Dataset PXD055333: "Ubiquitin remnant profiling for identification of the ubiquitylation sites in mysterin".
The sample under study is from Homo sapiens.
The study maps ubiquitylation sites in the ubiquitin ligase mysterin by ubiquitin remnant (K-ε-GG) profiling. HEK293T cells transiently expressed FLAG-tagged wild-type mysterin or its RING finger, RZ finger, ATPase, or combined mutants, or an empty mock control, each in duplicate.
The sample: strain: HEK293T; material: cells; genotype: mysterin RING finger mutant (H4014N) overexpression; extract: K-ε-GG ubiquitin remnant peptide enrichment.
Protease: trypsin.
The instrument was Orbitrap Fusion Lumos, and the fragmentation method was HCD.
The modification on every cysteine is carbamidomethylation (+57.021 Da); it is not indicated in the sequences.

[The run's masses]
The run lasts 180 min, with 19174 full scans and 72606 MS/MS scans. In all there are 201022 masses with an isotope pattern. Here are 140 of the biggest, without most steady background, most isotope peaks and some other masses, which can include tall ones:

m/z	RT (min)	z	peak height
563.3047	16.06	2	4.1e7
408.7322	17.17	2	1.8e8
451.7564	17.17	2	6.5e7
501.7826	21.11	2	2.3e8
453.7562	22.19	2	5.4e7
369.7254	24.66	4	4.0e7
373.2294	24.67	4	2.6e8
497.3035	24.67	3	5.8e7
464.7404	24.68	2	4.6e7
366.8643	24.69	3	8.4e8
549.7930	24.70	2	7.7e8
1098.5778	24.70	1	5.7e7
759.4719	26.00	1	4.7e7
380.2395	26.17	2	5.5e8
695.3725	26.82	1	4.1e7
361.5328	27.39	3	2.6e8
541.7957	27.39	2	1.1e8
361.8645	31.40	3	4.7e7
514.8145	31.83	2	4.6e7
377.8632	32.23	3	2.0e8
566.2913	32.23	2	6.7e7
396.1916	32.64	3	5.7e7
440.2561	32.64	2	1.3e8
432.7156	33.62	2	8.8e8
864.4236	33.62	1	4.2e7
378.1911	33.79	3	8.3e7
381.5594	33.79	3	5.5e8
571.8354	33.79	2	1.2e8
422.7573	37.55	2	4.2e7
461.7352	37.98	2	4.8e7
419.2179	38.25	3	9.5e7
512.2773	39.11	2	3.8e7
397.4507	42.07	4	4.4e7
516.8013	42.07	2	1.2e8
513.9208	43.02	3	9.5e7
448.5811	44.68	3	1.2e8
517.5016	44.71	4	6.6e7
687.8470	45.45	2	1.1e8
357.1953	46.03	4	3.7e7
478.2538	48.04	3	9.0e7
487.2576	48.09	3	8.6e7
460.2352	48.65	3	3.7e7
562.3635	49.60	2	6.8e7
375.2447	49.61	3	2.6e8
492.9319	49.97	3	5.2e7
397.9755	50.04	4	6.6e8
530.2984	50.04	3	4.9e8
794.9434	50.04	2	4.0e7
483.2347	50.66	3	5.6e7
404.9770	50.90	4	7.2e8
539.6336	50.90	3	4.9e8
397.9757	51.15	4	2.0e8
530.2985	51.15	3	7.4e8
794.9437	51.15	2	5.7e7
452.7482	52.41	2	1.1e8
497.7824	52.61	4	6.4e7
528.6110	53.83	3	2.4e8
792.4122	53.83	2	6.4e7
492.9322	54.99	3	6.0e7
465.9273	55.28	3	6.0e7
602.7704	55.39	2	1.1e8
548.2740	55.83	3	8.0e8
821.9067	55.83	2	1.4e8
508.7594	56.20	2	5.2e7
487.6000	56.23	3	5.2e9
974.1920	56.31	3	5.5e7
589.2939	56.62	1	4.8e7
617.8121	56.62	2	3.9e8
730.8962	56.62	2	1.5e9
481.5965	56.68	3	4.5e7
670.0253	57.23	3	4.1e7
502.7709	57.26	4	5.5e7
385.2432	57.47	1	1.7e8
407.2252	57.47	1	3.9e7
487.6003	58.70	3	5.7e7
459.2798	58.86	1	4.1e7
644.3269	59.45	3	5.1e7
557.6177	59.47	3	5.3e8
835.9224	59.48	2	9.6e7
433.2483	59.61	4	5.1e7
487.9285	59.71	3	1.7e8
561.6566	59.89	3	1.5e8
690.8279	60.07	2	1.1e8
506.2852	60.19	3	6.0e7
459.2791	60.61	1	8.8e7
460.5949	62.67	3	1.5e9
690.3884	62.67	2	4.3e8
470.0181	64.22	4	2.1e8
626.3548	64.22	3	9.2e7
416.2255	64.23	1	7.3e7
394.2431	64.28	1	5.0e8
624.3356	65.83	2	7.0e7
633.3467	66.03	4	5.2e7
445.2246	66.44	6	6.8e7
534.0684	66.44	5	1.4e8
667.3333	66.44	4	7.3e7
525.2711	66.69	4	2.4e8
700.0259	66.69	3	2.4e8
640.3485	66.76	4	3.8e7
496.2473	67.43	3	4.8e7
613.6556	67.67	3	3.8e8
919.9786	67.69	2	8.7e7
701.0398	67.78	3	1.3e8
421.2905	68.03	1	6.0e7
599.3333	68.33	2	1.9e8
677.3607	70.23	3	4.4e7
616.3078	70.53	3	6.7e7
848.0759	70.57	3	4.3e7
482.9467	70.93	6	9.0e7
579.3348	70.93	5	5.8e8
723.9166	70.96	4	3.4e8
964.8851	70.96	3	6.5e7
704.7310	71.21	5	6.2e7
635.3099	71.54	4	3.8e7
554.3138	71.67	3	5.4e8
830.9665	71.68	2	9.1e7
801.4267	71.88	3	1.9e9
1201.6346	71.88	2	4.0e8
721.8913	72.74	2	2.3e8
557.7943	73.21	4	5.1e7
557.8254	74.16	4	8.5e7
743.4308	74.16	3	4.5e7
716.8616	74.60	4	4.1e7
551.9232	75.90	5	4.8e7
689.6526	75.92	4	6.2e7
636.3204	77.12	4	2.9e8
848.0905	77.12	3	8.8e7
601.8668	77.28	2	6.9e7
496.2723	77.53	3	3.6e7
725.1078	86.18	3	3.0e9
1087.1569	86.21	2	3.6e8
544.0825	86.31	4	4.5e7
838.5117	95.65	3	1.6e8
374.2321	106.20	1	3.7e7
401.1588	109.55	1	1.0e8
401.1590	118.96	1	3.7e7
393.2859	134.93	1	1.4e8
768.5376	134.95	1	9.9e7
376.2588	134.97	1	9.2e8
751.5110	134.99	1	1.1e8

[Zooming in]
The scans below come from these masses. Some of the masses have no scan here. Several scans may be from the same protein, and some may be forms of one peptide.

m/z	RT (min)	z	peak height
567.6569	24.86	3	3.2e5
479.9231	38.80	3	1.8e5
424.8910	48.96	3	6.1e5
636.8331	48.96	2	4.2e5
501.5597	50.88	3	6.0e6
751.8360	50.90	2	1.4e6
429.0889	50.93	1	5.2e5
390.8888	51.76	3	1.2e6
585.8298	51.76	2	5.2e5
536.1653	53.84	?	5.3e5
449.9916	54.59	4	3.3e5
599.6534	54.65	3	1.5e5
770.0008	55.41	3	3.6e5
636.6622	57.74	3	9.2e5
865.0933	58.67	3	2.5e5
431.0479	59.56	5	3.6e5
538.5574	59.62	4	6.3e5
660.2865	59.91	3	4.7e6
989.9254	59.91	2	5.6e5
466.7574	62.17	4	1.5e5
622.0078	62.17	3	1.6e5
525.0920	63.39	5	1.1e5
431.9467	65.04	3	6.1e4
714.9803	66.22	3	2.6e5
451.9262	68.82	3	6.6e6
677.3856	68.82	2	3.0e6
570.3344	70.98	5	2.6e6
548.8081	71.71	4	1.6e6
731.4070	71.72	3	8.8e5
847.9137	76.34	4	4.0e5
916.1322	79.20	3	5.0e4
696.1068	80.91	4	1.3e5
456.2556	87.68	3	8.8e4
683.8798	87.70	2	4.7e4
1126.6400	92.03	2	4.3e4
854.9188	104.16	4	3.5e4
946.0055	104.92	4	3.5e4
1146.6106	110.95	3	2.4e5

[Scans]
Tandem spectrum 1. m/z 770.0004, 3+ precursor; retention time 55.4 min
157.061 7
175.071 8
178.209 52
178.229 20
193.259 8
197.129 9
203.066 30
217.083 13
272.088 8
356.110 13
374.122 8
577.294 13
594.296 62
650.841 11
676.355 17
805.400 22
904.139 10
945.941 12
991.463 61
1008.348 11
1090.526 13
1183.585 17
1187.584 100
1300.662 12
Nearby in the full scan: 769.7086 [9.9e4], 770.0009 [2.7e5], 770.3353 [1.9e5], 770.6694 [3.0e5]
Candidate sequences:
1) SDSESEEEDLPVGEEVCK[GG]R [90%]
Source protein: Insulin receptor substrate 4 (IRS4, O14654)
Ion assignments: a2 at 175.071, int. PV at 197.129, b2 at 203.066, int. SE at 217.083, b3-H2O at 272.088, int. EED-H2O at 356.110, int. EED at 374.122, y3 at 577.294, y9++ at 594.296, y10++ at 650.841, y4 at 676.355, y5 at 805.400, y7 at 991.463, y8 at 1090.526, y9 at 1187.584, y10 at 1300.662

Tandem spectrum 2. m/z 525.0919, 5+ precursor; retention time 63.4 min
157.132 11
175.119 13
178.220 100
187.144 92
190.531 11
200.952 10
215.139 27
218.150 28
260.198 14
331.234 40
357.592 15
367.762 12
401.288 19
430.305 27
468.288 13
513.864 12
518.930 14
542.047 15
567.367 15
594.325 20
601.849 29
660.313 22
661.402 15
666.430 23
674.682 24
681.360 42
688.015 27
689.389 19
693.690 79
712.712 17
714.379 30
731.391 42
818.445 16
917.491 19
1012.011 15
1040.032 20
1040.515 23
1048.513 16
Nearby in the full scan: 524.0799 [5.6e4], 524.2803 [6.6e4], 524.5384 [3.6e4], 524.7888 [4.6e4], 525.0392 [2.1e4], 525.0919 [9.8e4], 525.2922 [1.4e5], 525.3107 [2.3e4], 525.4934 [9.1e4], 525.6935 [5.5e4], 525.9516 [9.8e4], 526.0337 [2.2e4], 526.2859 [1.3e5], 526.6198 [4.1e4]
Candidate sequences:
1) ATEK[GG]DKVEIYKSFRPGDIVLAK [25%]
2) ATEKDK[GG]VEIYKSFRPGDIVLAK [20%]
3) ATEKDKVEIYK[GG]SFRPGDIVLAK [15%]
Localization is not certain.
Source protein: Exosome complex component CSL4 (EXOSC1, Q9Y3B2), if the peptide is right
Ion assignments, taking the likeliest candidate: y2 at 218.150, y3 at 331.234, y4 at 430.305, y11++ at 601.849, b17+++ at 693.690, b18+++ at 731.391, b17++ at 1040.032

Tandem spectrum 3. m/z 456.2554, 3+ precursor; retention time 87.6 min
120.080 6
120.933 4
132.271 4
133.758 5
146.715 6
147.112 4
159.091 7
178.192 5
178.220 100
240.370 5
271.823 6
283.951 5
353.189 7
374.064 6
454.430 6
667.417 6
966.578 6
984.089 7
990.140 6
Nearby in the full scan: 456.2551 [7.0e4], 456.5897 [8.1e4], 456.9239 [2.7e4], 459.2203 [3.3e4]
Candidate sequences:
1) VDWGK[GG]FFLLK [90%]
Source protein: Aldehyde dehydrogenase family 3 member A2 (ALDH3A2, P51648)
Ion assignments: imm F at 120.080, y1 at 147.112, imm W at 159.091, y5 at 667.417, y7 at 966.578

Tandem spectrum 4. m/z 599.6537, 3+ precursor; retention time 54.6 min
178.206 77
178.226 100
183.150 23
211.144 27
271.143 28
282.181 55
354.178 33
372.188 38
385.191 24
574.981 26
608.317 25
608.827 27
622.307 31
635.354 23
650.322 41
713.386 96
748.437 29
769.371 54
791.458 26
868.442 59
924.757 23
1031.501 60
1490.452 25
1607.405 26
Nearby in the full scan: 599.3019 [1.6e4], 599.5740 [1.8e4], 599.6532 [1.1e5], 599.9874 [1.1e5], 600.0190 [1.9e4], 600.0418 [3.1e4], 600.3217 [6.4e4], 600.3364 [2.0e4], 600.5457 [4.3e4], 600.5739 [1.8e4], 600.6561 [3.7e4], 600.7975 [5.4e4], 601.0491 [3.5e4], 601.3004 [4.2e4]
Candidate sequences:
1) EK[GG]PLALYVFSHNHK [90%]
Source protein: Aldehyde dehydrogenase family 3 member A2 (ALDH3A2, P51648)
Ion assignments: int. PL-CO at 183.150, int. PL at 211.144, int. PLA at 282.181, b2-H2O at 354.178, b2 at 372.188, y6++ at 385.191, y10++ at 608.317, y5 at 622.307, b5-H2O at 635.354, y12++ at 713.386, b6-H2O at 748.437, y6 at 769.371, y7 at 868.442, y8 at 1031.501

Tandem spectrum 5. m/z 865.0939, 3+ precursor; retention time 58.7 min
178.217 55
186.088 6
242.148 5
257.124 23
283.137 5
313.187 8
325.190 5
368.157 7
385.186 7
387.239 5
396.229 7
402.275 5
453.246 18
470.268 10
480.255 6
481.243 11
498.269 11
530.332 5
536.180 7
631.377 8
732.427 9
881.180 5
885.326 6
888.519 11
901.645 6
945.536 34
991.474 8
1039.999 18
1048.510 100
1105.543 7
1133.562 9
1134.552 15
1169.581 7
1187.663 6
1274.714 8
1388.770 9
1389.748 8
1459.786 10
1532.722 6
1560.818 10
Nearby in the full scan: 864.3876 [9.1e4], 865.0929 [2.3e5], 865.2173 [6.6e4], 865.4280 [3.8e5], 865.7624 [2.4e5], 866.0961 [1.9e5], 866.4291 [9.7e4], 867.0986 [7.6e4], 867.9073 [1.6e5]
Candidate sequences:
1) AGQAGLPCDYTANSK[GG]GGVTTQALAK [99%]
Source protein: Major centromere autoantigen B (CENPB, P07199)
Ion assignments: int. GQ at 186.088, int. AGL at 242.148, b3 at 257.124, int. QAL at 313.187, b5-NH3 at 368.157, b5 at 385.186, y4 at 402.275, b6-H2O at 480.255, b6-NH3 at 481.243, b6 at 498.269, y5 at 530.332, int. PCDY at 536.180, y6 at 631.377, y7 at 732.427, y9 at 888.519, y10 at 945.536, y18-NH3++ at 991.474, y19-NH3++ at 1039.999, y19++ at 1048.510, y21++ at 1133.562, y11 at 1187.663, y12 at 1274.714, y13 at 1388.770, y14 at 1459.786, y15 at 1560.818

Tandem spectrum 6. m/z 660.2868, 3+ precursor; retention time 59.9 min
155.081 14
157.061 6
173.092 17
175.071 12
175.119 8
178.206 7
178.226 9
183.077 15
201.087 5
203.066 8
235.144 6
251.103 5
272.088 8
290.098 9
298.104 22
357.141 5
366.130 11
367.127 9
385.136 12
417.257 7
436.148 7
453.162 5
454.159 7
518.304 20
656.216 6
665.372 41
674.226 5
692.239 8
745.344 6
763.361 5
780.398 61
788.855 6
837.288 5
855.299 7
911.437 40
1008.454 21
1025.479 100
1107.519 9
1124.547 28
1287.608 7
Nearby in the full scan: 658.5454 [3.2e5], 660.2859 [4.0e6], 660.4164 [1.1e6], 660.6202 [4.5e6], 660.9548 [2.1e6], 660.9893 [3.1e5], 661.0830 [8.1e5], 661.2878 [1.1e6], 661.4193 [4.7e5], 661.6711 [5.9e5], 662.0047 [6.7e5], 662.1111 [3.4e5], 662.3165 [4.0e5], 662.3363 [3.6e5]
Candidate sequences:
1) EADSSSDYVNMDFTK[GG]R [99%]
Source protein: Insulin receptor substrate 4 (IRS4, O14654)
Ion assignments: int. SS-H2O at 157.061, a2 at 173.092, int. SS at 175.071, y1 at 175.119, b2-H2O at 183.077, b2 at 201.087, int. DS at 203.066, int. DSS-H2O at 272.088, int. DSS at 290.098, b3-H2O at 298.104, int. SDY at 366.130, b4-H2O at 385.136, y2 at 417.257, int. SSDY at 453.162, y3 at 518.304, y4 at 665.372, b7-H2O at 674.226, b7 at 692.239, y11++ at 745.344, y5 at 780.398, y12++ at 788.855, b8-H2O at 837.288, b8 at 855.299, y6 at 911.437, y7-NH3 at 1008.454, y7 at 1025.479, y8-NH3 at 1107.519, y8 at 1124.547, y9 at 1287.608

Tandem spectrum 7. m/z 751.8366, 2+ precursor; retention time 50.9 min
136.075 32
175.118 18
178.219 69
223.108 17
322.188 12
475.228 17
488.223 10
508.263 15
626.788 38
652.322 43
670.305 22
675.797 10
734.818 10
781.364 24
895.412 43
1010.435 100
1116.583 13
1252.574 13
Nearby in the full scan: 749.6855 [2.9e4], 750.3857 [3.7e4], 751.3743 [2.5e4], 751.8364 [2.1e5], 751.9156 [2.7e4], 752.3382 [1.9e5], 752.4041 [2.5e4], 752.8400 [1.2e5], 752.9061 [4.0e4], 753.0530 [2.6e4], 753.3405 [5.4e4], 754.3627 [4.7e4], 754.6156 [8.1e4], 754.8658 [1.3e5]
Candidate sequences:
1) YSK[GG]DNEGSWFR [99%]
Source protein: Protein NipSnap homolog 1 (NIPSNAP1, Q9BPW8)
Ion assignments: imm Y at 136.075, y1 at 175.118, a2 at 223.108, y2 at 322.188, b3-H2O at 475.228, y3 at 508.263, y9++ at 626.788, y5 at 652.322, y10++ at 670.305, y6 at 781.364, y7 at 895.412, y8 at 1010.435, y9 at 1252.574

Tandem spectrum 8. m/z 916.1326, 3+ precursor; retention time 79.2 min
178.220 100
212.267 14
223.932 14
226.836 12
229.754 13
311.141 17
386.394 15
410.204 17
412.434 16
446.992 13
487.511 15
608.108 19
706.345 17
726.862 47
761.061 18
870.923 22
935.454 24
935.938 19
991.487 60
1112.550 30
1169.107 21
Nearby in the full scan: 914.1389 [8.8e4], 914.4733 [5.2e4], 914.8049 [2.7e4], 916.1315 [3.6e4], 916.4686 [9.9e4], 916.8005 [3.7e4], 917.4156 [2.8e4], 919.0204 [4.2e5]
Candidate sequences:
1) YFVLK[GG]LETADAPARLEYYENAR [60%]
Source protein: Insulin receptor substrate 4 (IRS4, O14654), if the peptide is right
Ion assignments: b2 at 311.141, b3 at 410.204, y12++ at 726.862, y17++ at 991.487, y18++ at 1112.550, y19++ at 1169.107

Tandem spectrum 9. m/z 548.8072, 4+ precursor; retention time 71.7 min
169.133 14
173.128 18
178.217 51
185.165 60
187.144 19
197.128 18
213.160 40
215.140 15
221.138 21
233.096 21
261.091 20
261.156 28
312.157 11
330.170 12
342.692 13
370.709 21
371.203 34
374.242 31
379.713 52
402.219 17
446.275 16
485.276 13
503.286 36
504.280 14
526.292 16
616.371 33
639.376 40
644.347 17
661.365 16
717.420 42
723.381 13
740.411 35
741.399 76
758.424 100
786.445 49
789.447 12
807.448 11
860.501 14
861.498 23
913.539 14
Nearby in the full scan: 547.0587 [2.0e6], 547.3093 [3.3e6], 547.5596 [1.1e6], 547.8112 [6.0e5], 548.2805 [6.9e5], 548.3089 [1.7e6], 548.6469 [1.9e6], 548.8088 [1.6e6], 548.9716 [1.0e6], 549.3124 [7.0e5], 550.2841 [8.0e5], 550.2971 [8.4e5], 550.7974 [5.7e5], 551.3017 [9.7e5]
Candidate sequences:
1) IVMEAAAK[GG]HLTPVTLELGGK [90%]
Source protein: Aldehyde dehydrogenase family 3 member A2 (ALDH3A2, P51648)
Ion assignments: a2 at 185.165, b2 at 213.160, y3 at 261.156, y4 at 374.242, y5-H2O at 485.276, y5 at 503.286, b14+++ at 526.292, y6 at 616.371, y7 at 717.420, y14++ at 789.447, y16++ at 860.501, y9 at 913.539

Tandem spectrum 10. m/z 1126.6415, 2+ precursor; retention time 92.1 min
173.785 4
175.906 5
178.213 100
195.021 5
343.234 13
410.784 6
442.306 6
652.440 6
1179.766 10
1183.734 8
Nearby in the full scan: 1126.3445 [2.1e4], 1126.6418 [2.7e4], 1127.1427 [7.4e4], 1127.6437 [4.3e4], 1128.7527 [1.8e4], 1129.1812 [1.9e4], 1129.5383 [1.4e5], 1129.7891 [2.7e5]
Candidate sequences:
1) TK[GG]VMQEEIFGPILPIVPVK [60%]
Source protein: Aldehyde dehydrogenase family 3 member A2 (ALDH3A2, P51648), if the peptide is right
Ion assignments: y3 at 343.234, y4 at 442.306, y6 at 652.440, y11 at 1179.766

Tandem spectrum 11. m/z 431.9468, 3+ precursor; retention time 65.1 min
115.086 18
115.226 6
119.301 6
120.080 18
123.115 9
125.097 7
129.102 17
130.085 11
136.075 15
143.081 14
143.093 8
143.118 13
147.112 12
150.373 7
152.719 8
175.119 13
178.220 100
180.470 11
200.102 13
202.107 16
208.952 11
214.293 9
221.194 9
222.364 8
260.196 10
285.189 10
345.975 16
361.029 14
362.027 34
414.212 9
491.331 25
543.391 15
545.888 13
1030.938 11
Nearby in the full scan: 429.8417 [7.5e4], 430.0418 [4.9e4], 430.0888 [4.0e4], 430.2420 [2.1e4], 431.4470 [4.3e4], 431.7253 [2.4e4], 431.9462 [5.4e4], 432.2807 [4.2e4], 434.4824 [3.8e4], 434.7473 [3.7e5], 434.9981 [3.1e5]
Candidate sequences:
1) AAGLPVK[GG]GIILK [99%]
Source protein: Major centromere autoantigen B (CENPB, P07199)
Ion assignments: a2 at 115.086, y1-H2O at 129.102, y1-NH3 at 130.085, b2 at 143.081, y1 at 147.112, b3 at 200.102, y2 at 260.196, y8++ at 491.331, y5 at 543.391

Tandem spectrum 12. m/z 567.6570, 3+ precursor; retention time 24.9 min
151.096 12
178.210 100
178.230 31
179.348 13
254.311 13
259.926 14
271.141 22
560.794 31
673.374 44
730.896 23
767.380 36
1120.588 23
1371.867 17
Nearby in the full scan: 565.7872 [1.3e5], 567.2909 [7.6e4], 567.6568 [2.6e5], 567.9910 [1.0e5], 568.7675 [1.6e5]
Candidate sequences:
1) IK[GG]PKPQKPTHEQR [90%]
Source protein: Insulin receptor substrate 4 (IRS4, O14654)
Ion assignments: y9++ at 560.794, y11++ at 673.374, y6 at 767.380, y9 at 1120.588

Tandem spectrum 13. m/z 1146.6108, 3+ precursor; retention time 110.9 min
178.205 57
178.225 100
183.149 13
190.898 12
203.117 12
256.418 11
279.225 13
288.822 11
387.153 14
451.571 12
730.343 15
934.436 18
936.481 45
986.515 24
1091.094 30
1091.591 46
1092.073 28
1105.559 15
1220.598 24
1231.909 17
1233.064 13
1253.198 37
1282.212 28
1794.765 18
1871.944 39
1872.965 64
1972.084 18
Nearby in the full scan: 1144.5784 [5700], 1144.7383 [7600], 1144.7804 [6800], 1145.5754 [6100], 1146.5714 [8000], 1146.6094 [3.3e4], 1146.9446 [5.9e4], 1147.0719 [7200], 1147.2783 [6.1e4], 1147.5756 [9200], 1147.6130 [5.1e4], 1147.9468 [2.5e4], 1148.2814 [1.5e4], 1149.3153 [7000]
Candidate sequences:
1) VMQEEIFGPILPIVPVK[GG]NVDEAINFINER [60%]
Source protein: Aldehyde dehydrogenase family 3 member A2 (ALDH3A2, P51648), if the peptide is right
Ion assignments: int. QEE at 387.153, b6 at 730.343, b8 at 934.436, y15++ at 936.481, y18++ at 1091.094, y18++ isotope at 1091.591, y9 at 1105.559, y10 at 1220.598, y15 at 1871.944

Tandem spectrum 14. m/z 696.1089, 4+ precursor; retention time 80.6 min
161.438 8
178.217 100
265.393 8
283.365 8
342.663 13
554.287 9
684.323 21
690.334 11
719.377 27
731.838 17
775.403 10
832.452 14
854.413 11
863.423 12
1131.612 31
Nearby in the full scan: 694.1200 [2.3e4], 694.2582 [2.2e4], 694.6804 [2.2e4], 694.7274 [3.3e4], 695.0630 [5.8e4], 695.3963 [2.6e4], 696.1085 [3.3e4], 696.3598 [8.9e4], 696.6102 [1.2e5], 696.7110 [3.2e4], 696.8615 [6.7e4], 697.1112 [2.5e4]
Candidate sequences:
1) QRFDHIFYTGNTAVGK[GG]IVMEAAAK [90%]
Source protein: Aldehyde dehydrogenase family 3 member A2 (ALDH3A2, P51648)
Ion assignments: b5++ at 342.663, b5 at 684.323, b11++ at 690.334, y7 at 719.377, b12-H2O++ at 731.838, y8 at 832.452, b15++ at 854.413, y10 at 1131.612

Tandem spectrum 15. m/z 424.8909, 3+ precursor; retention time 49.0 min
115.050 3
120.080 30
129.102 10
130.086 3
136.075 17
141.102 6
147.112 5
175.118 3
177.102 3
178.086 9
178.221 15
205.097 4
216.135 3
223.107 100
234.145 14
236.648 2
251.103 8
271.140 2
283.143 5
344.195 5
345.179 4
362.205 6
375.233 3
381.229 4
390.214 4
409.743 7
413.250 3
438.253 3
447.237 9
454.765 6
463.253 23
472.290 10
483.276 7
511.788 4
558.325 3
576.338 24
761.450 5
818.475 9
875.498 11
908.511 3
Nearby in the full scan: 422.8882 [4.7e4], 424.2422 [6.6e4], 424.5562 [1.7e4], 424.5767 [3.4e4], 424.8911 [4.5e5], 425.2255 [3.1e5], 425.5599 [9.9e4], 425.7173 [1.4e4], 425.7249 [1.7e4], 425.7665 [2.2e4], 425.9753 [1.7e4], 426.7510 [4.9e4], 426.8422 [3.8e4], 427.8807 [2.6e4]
Candidate sequences:
1) SYFGK[GG]LTQSK [99%]
Source protein: Insulin receptor substrate 4 (IRS4, O14654)
Ion assignments: imm F at 120.080, y1-H2O at 129.102, y1-NH3 at 130.086, imm Y at 136.075, y1 at 147.112, int. FG-CO at 177.102, int. FG at 205.097, y2-H2O at 216.135, a2 at 223.107, y2 at 234.145, b2 at 251.103, y3-H2O at 344.195, y3-NH3 at 345.179, y3 at 362.205, y6++ at 409.743, int. GK[GG]L at 413.250, y7++ at 438.253, b7-H2O++ at 447.237, y4 at 463.253, y8++ at 511.788, y5-H2O at 558.325, y5 at 576.338, y6 at 818.475, y7 at 875.498

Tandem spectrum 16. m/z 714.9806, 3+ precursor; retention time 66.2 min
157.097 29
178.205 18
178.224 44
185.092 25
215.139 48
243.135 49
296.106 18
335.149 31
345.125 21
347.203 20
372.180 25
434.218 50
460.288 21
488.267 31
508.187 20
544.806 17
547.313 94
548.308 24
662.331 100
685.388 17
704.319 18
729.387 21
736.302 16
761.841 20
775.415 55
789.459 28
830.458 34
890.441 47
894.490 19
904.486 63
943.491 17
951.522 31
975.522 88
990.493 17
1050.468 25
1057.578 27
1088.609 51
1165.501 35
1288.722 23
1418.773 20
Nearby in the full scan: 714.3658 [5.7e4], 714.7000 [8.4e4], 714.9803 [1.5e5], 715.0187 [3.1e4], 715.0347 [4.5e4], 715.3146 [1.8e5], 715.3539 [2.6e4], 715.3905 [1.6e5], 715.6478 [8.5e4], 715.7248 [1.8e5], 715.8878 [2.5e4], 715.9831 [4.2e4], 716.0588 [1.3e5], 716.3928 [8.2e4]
Candidate sequences:
1) SPCYIDK[GG]DCDLDIVCR [99%]
Source protein: Aldehyde dehydrogenase family 3 member A2 (ALDH3A2, P51648)
Ion assignments: a2 at 157.097, b2 at 185.092, y2 at 335.149, b3 at 345.125, y3 at 434.218, b4 at 508.187, y4 at 547.313, y5 at 662.331, y10++ at 704.319, b6 at 736.302, y11++ at 761.841, y6 at 775.415, y7 at 890.441, y8 at 1050.468, y9 at 1165.501

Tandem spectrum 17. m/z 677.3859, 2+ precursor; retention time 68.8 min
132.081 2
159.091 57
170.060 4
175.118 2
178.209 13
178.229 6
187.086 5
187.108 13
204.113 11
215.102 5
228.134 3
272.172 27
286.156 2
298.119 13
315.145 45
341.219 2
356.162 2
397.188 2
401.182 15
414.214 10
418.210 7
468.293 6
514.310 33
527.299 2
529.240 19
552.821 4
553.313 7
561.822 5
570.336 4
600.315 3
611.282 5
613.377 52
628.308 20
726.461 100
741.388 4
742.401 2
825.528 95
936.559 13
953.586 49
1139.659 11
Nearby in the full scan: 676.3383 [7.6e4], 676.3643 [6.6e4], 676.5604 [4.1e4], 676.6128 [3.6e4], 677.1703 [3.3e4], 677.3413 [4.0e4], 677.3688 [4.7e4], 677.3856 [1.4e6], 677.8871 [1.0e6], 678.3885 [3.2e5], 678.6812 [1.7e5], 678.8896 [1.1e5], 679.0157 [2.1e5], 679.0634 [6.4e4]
Candidate sequences:
1) DVWQVIVK[GG]PR [99%]
Source protein: Insulin receptor substrate 4 (IRS4, O14654)
Ion assignments: imm W at 159.091, y1 at 175.118, a2 at 187.108, b2 at 215.102, int. QV at 228.134, y2 at 272.172, int. VW at 286.156, int. WQ at 315.145, int. QVI at 341.219, b3 at 401.182, int. VWQ at 414.214, y3 at 514.310, int. WQVI at 527.299, b4 at 529.240, y8-NH3++ at 561.822, y8++ at 570.336, a5 at 600.315, b5-NH3 at 611.282, y4 at 613.377, b5 at 628.308, y5 at 726.461, b6 at 741.388, y6 at 825.528, y7-NH3 at 936.559, y7 at 953.586, y8 at 1139.659

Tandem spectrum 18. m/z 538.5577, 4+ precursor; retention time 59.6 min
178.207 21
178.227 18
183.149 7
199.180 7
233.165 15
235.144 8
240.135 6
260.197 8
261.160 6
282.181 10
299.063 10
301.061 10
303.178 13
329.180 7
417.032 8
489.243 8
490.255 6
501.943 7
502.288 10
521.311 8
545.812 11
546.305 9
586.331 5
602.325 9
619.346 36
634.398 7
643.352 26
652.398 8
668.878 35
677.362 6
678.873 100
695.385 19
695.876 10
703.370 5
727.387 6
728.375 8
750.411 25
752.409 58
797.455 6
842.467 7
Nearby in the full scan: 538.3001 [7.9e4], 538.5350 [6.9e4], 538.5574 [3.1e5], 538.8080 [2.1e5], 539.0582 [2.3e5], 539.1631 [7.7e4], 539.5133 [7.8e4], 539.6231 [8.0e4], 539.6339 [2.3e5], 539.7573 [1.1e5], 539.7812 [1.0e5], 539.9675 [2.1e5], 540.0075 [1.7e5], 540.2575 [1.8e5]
Candidate sequences:
1) EKPLALYVFSHNHK[GG]LIK [95%]
Source protein: Aldehyde dehydrogenase family 3 member A2 (ALDH3A2, P51648)
Ion assignments: b2-H2O at 240.135, y2 at 260.197, b5-H2O++ at 261.160, int. PLA at 282.181, y7++ at 502.288, b5-H2O at 521.311, y8++ at 545.812, y9++ at 619.346, b6-H2O at 634.398, b11++ at 643.352, b6 at 652.398, y10++ at 668.878, y11++ at 750.411, b7-H2O at 797.455, y13++ at 842.467

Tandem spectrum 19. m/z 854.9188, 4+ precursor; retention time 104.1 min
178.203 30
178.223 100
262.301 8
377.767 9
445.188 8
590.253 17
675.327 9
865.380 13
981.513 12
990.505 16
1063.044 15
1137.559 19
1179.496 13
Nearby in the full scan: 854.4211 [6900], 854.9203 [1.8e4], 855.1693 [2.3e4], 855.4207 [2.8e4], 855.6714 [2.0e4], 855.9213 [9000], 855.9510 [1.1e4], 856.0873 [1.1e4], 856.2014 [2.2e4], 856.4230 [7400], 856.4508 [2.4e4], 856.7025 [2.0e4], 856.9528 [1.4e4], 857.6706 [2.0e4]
Candidate sequences:
1) AVDQHNAEAQDIFGK[GG]NLNSLFNNMEELIK [60%]
Source protein: Kinesin-like protein KIF11 (KIF11, P52732), if the peptide is right
Ion assignments: b11++ at 590.253, b8 at 865.380, y8 at 990.505, y17++ at 1063.044, y9 at 1137.559, b11 at 1179.496

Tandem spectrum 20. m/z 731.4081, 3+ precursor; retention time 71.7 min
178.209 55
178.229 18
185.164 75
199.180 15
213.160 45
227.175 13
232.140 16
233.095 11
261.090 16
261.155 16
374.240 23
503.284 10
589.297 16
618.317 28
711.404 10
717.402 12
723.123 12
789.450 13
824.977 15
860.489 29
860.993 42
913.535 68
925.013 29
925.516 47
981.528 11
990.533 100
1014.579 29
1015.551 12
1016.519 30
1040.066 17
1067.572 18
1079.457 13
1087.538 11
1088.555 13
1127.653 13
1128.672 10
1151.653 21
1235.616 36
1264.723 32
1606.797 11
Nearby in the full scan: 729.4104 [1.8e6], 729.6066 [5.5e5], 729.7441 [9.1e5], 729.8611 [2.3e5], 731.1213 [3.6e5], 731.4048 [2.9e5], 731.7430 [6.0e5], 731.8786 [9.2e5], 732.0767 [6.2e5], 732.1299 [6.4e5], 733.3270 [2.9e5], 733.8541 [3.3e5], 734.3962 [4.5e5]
The same neutral mass as scan 9, in a different charge state and at about the same time. Recurring here: that scan's b2, y3, y4, y5, y9, y14++ and y16++.
Candidate sequences:
1) IVMEAAAK[GG]HLTPVTLELGGK [99%]
Source protein: Aldehyde dehydrogenase family 3 member A2 (ALDH3A2, P51648)
Ion assignments: a2 at 185.164, b2 at 213.160, int. ME-CO at 233.095, int. ME at 261.090, y3 at 261.155, y4 at 374.240, y5 at 503.284, y14++ at 789.450, y15++ at 824.977, y16++ at 860.489, y16++ isotope at 860.993, y9 at 913.535, y17++ at 925.013, y17++ isotope at 925.516, y18-H2O++ at 981.528, y18++ at 990.533, y10 at 1014.579, y19++ at 1040.066, y12 at 1264.723

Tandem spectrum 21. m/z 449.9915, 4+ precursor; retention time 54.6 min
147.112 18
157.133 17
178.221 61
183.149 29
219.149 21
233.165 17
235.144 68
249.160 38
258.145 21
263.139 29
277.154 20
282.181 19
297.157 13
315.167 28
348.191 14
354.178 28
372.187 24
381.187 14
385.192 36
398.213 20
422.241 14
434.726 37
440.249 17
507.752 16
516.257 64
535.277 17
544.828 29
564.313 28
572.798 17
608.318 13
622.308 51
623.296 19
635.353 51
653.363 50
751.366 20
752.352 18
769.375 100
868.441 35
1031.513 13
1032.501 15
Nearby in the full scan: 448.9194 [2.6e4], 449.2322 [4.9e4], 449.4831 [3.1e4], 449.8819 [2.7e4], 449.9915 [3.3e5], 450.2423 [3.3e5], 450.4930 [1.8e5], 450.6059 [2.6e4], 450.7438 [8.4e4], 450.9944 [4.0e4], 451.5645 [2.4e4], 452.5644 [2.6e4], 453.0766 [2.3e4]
Same neutral mass as scan 4, in a different charge state and at about the same time. Recurring here: scan 4's b2, y5, y6, y6++, y7, y8 and y10++.
Candidate sequences:
1) EK[GG]PLALYVFSHNHK [99%]
Source protein: Aldehyde dehydrogenase family 3 member A2 (ALDH3A2, P51648)
Ion assignments: y1 at 147.112, int. YV-CO at 235.144, int. LY-CO at 249.160, int. YV at 263.139, int. LY at 277.154, int. PLA at 282.181, int. ALY at 348.191, b2-H2O at 354.178, b2 at 372.187, y3-NH3 at 381.187, y6++ at 385.192, y3 at 398.213, y7++ at 434.726, y8-NH3++ at 507.752, y8++ at 516.257, y4 at 535.277, b4-H2O at 564.313, y9++ at 572.798, y10++ at 608.318, y5 at 622.308, b5-H2O at 635.353, b5 at 653.363, y6-H2O at 751.366, y6-NH3 at 752.352, y6 at 769.375, y7 at 868.441, y8 at 1031.513

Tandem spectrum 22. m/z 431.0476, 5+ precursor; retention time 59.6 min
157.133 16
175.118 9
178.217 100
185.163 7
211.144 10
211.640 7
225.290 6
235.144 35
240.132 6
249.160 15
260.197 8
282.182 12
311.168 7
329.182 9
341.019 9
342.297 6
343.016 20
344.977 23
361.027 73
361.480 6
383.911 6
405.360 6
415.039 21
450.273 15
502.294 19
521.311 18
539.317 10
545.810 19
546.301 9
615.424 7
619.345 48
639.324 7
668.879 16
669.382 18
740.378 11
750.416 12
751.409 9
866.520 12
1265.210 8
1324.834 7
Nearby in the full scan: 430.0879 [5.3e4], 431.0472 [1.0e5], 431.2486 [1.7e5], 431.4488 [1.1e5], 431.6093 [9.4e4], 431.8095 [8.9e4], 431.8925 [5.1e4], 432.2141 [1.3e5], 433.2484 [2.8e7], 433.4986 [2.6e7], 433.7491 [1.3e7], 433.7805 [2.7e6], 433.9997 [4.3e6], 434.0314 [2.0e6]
The same neutral mass as scan 18, in a different charge state and at about the same time. Shared peaks include that scan's y2, y7++, y8++, y9++, y10++ and y11++.
Candidate sequences:
1) EKPLALYVFSHNHK[GG]LIK [95%]
Source protein: Aldehyde dehydrogenase family 3 member A2 (ALDH3A2, P51648)
Ion assignments: b2-H2O at 240.132, y2 at 260.197, int. PLA at 282.182, b4-H2O at 450.273, y7++ at 502.294, b5-H2O at 521.311, b5 at 539.317, y8++ at 545.810, y4 at 615.424, y9++ at 619.345, y10++ at 668.879, y10++ isotope at 669.382, y11++ at 750.416, y6 at 866.520

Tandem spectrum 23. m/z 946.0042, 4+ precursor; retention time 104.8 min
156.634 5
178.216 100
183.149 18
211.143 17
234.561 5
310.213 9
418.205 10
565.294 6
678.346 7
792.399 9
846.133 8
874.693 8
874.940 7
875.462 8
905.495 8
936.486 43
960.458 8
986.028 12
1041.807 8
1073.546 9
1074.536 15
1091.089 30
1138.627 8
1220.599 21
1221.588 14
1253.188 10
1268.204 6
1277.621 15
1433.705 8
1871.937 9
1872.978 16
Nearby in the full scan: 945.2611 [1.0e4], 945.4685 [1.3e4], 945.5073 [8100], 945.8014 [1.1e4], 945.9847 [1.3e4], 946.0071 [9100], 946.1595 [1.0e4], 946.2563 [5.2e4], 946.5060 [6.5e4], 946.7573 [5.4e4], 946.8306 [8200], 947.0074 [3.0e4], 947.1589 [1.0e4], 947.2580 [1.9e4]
Candidate sequences:
1) TK[GG]VMQEEIFGPILPIVPVK[GG]NVDEAINFINER [30%]
Source protein: Aldehyde dehydrogenase family 3 member A2 (ALDH3A2, P51648), if the peptide is right
Ion assignments: int. PI-CO at 183.149, int. PI at 211.143, int. PIV at 310.213, y3 at 418.205, y5 at 678.346, y6 at 792.399, y7 at 905.495, y15++ at 936.486, b7 at 960.458, y16++ at 986.028, b8 at 1073.546, y18++ at 1091.089, y19-H2O++ at 1138.627, b9 at 1220.599, b10 at 1277.621, y12 at 1433.705, y15 at 1871.937

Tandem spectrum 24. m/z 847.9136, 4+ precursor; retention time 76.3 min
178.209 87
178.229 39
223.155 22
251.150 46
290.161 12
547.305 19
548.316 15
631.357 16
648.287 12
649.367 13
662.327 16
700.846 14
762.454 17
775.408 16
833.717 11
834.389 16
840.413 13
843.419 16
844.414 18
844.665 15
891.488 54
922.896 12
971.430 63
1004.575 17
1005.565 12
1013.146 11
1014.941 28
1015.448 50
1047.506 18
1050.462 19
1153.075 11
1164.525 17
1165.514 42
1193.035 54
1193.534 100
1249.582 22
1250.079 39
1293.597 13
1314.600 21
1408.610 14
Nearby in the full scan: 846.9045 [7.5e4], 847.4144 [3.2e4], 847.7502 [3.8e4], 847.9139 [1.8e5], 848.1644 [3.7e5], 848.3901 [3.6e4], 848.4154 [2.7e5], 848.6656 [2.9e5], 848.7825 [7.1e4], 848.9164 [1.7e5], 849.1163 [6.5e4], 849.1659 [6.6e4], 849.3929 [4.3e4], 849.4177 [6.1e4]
Compared with scan 16, the neutral mass is about 1245.71 Da heavier. Recurring here: that scan's y4, y5, y6, y8 and y9.
Candidate sequences:
1) HLTPVTLELGGK[GG]SPCYIDKDCDLDIVCR [99%]
Source protein: Aldehyde dehydrogenase family 3 member A2 (ALDH3A2, P51648)
Ion assignments: a2 at 223.155, b2 at 251.150, y4 at 547.305, b5 at 548.316, b6-H2O at 631.357, b6 at 649.367, y5 at 662.327, b7 at 762.454, y6 at 775.408, y13-NH3++ at 834.389, p-H2O++++ at 843.419, b15-NH3++ at 844.414, b8 at 891.488, y14++ at 922.896, y15++ at 971.430, b9 at 1004.575, y25+++ at 1013.146, y16++ at 1014.941, y16++ isotope at 1015.448, y8 at 1050.462, y18++ at 1164.525, y9 at 1165.514, y19++ at 1193.035, y19++ isotope at 1193.534, y20++ at 1249.582, b21++ at 1250.079, y10 at 1293.597, y11 at 1408.610

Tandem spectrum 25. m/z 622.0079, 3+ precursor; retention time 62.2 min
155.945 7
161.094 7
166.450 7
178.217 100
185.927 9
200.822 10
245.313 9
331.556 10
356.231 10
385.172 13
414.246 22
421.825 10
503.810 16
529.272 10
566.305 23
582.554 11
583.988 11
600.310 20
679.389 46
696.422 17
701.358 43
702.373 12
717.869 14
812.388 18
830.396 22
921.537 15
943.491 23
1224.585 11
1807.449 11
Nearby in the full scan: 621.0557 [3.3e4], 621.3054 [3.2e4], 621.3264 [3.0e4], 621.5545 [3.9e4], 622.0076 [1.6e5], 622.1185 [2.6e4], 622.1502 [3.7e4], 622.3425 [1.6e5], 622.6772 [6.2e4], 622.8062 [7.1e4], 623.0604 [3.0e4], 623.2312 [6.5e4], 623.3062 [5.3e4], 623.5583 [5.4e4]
Candidate sequences:
1) RYFVLK[GG]LETADAPAR [99%]
Source protein: Insulin receptor substrate 4 (IRS4, O14654)
Ion assignments: int. LK[GG] at 356.231, y4 at 414.246, y5 at 529.272, b4 at 566.305, y6 at 600.310, b5 at 679.389, y7 at 701.358, y8-H2O at 812.388, y8 at 830.396, b6 at 921.537, y9 at 943.491

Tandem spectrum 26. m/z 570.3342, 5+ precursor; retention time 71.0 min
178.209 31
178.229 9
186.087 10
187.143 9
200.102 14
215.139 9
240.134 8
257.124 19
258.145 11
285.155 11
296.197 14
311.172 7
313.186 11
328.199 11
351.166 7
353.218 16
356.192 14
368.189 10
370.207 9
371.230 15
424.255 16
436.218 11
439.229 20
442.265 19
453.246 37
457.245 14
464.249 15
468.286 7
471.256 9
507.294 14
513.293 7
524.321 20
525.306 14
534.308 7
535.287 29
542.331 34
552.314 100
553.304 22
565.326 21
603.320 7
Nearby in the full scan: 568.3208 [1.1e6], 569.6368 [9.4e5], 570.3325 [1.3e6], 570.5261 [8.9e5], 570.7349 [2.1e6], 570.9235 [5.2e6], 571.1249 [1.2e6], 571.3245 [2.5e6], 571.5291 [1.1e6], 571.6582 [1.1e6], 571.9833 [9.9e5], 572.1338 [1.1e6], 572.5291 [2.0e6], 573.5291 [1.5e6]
Candidate sequences: unassigned

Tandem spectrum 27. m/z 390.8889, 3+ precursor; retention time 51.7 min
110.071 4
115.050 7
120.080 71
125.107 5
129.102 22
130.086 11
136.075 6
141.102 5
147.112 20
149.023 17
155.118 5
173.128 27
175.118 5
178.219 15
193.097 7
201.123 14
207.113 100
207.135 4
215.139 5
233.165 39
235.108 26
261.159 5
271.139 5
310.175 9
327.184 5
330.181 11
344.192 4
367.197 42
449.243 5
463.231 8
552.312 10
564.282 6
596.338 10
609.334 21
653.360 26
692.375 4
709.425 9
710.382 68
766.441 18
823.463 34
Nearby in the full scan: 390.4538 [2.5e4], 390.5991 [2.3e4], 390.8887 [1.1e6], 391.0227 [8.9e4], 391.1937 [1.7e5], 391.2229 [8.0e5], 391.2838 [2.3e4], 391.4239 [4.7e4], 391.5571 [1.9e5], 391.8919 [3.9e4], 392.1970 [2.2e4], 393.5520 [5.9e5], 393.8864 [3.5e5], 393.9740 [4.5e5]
Candidate sequences:
1) LSFITK[GG]GYK [99%]
Source protein: Insulin receptor substrate 4 (IRS4, O14654)
Ion assignments: imm F at 120.080, y1-H2O at 129.102, y1-NH3 at 130.086, imm Y at 136.075, y1 at 147.112, a2 at 173.128, b2 at 201.123, int. SF-CO at 207.113, int. IT at 215.139, int. FI-CO at 233.165, int. SF at 235.108, int. FI at 261.159, y2 at 310.175, b3-H2O at 330.181, int. TK[GG] at 344.192, y3 at 367.197, int. K[GG]GY at 463.231, y4 at 609.334, y5-H2O at 692.375, y5 at 710.382, y6 at 823.463

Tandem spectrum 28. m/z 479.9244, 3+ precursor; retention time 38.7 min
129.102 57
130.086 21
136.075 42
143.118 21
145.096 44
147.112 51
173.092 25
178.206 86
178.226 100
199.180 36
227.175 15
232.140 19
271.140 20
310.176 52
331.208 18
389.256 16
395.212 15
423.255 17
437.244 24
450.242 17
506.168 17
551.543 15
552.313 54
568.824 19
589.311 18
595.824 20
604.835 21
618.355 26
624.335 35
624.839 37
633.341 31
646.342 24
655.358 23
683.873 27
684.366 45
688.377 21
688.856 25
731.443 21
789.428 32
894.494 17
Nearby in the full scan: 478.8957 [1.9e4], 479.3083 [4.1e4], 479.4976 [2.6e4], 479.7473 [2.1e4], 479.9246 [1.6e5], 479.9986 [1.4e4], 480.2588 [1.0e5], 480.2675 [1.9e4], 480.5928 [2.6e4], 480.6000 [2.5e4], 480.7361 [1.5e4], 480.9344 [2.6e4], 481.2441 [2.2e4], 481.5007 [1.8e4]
Candidate sequences:
1) ATEK[GG]DKVEIYK [95%]
2) ATEKDK[GG]VEIYK [5%]
Localization is not certain.
Source protein: Exosome complex component CSL4 (EXOSC1, Q9Y3B2)
Ion assignments, taking the likeliest candidate: y1-H2O at 129.102, y1-NH3 at 130.086, imm Y at 136.075, a2 at 145.096, y1 at 147.112, b2 at 173.092, y2 at 310.176, y3 at 423.255, y4 at 552.313, y8++ at 568.824, y9-H2O++ at 624.335, y9-NH3++ at 624.839, y9++ at 633.341, b10++ at 646.342, y10++ at 683.873, y7 at 894.494

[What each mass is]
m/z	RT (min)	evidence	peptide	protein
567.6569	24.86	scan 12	IK[GG]PKPQKPTHEQR	IRS4
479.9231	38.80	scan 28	ATEK[GG]DKVEIYK (site uncertain)	EXOSC1
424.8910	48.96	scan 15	SYFGK[GG]LTQSK	IRS4
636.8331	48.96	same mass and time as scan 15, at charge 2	SYFGK[GG]LTQSK	IRS4
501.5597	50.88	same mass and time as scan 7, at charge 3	YSK[GG]DNEGSWFR	NIPSNAP1
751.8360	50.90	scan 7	YSK[GG]DNEGSWFR	NIPSNAP1
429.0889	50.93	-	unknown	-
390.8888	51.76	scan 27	LSFITK[GG]GYK	IRS4
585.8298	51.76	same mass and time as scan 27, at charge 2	LSFITK[GG]GYK	IRS4
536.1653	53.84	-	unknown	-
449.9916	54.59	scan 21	EK[GG]PLALYVFSHNHK	ALDH3A2
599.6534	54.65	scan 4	EK[GG]PLALYVFSHNHK	ALDH3A2
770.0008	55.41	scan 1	SDSESEEEDLPVGEEVCK[GG]R	IRS4
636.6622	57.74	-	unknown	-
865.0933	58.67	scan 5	AGQAGLPCDYTANSK[GG]GGVTTQALAK	CENPB
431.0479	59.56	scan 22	EKPLALYVFSHNHK[GG]LIK	ALDH3A2
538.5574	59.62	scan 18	EKPLALYVFSHNHK[GG]LIK	ALDH3A2
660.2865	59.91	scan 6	EADSSSDYVNMDFTK[GG]R	IRS4
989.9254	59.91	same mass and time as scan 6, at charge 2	EADSSSDYVNMDFTK[GG]R	IRS4
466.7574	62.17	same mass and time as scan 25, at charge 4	RYFVLK[GG]LETADAPAR	IRS4
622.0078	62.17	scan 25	RYFVLK[GG]LETADAPAR	IRS4
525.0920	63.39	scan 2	ATEK[GG]DKVEIYKSFRPGDIVLAK (only a guess)	EXOSC1, if the peptide is right
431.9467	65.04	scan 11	AAGLPVK[GG]GIILK	CENPB
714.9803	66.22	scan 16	SPCYIDK[GG]DCDLDIVCR	ALDH3A2
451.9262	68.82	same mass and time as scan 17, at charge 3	DVWQVIVK[GG]PR	IRS4
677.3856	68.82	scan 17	DVWQVIVK[GG]PR	IRS4
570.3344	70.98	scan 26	unknown	-
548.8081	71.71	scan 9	IVMEAAAK[GG]HLTPVTLELGGK	ALDH3A2
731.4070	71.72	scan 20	IVMEAAAK[GG]HLTPVTLELGGK	ALDH3A2
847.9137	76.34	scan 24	HLTPVTLELGGK[GG]SPCYIDKDCDLDIVCR	ALDH3A2
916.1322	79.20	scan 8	YFVLK[GG]LETADAPARLEYYENAR (uncertain)	IRS4, if the peptide is right
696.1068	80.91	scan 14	QRFDHIFYTGNTAVGK[GG]IVMEAAAK	ALDH3A2
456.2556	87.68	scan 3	VDWGK[GG]FFLLK	ALDH3A2
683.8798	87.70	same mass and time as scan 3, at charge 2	VDWGK[GG]FFLLK	ALDH3A2
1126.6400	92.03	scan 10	TK[GG]VMQEEIFGPILPIVPVK (uncertain)	ALDH3A2, if the peptide is right
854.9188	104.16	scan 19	AVDQHNAEAQDIFGK[GG]NLNSLFNNMEELIK (uncertain)	KIF11, if the peptide is right
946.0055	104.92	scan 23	TK[GG]VMQEEIFGPILPIVPVK[GG]NVDEAINFINER (only a guess)	ALDH3A2, if the peptide is right
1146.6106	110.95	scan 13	VMQEEIFGPILPIVPVK[GG]NVDEAINFINER (uncertain)	ALDH3A2, if the peptide is right

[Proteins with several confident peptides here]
- Scans 1, 6, 12, 15, 17, 25 and 27: 7 peptides of Insulin receptor substrate 4 (IRS4, O14654). These scans cover residues 64-82, 94-108, 233-242, 614-623 and 892-929 of its 1257 residues. Scan 8 may belong here too.
- Scans 3, 4, 9, 14, 16, 18, 20, 21, 22 and 24: 7 peptides of Aldehyde dehydrogenase family 3 member A2 (ALDH3A2, P51648). These scans cover residues 176-227, 356-372 and 448-457 of its 485 residues. Scans 10, 13 and 23 may belong here too.
- Scans 5 and 11: 2 peptides of Major centromere autoantigen B (CENPB, P07199). These scans cover residues 90-101 and 252-276 of its 599 residues.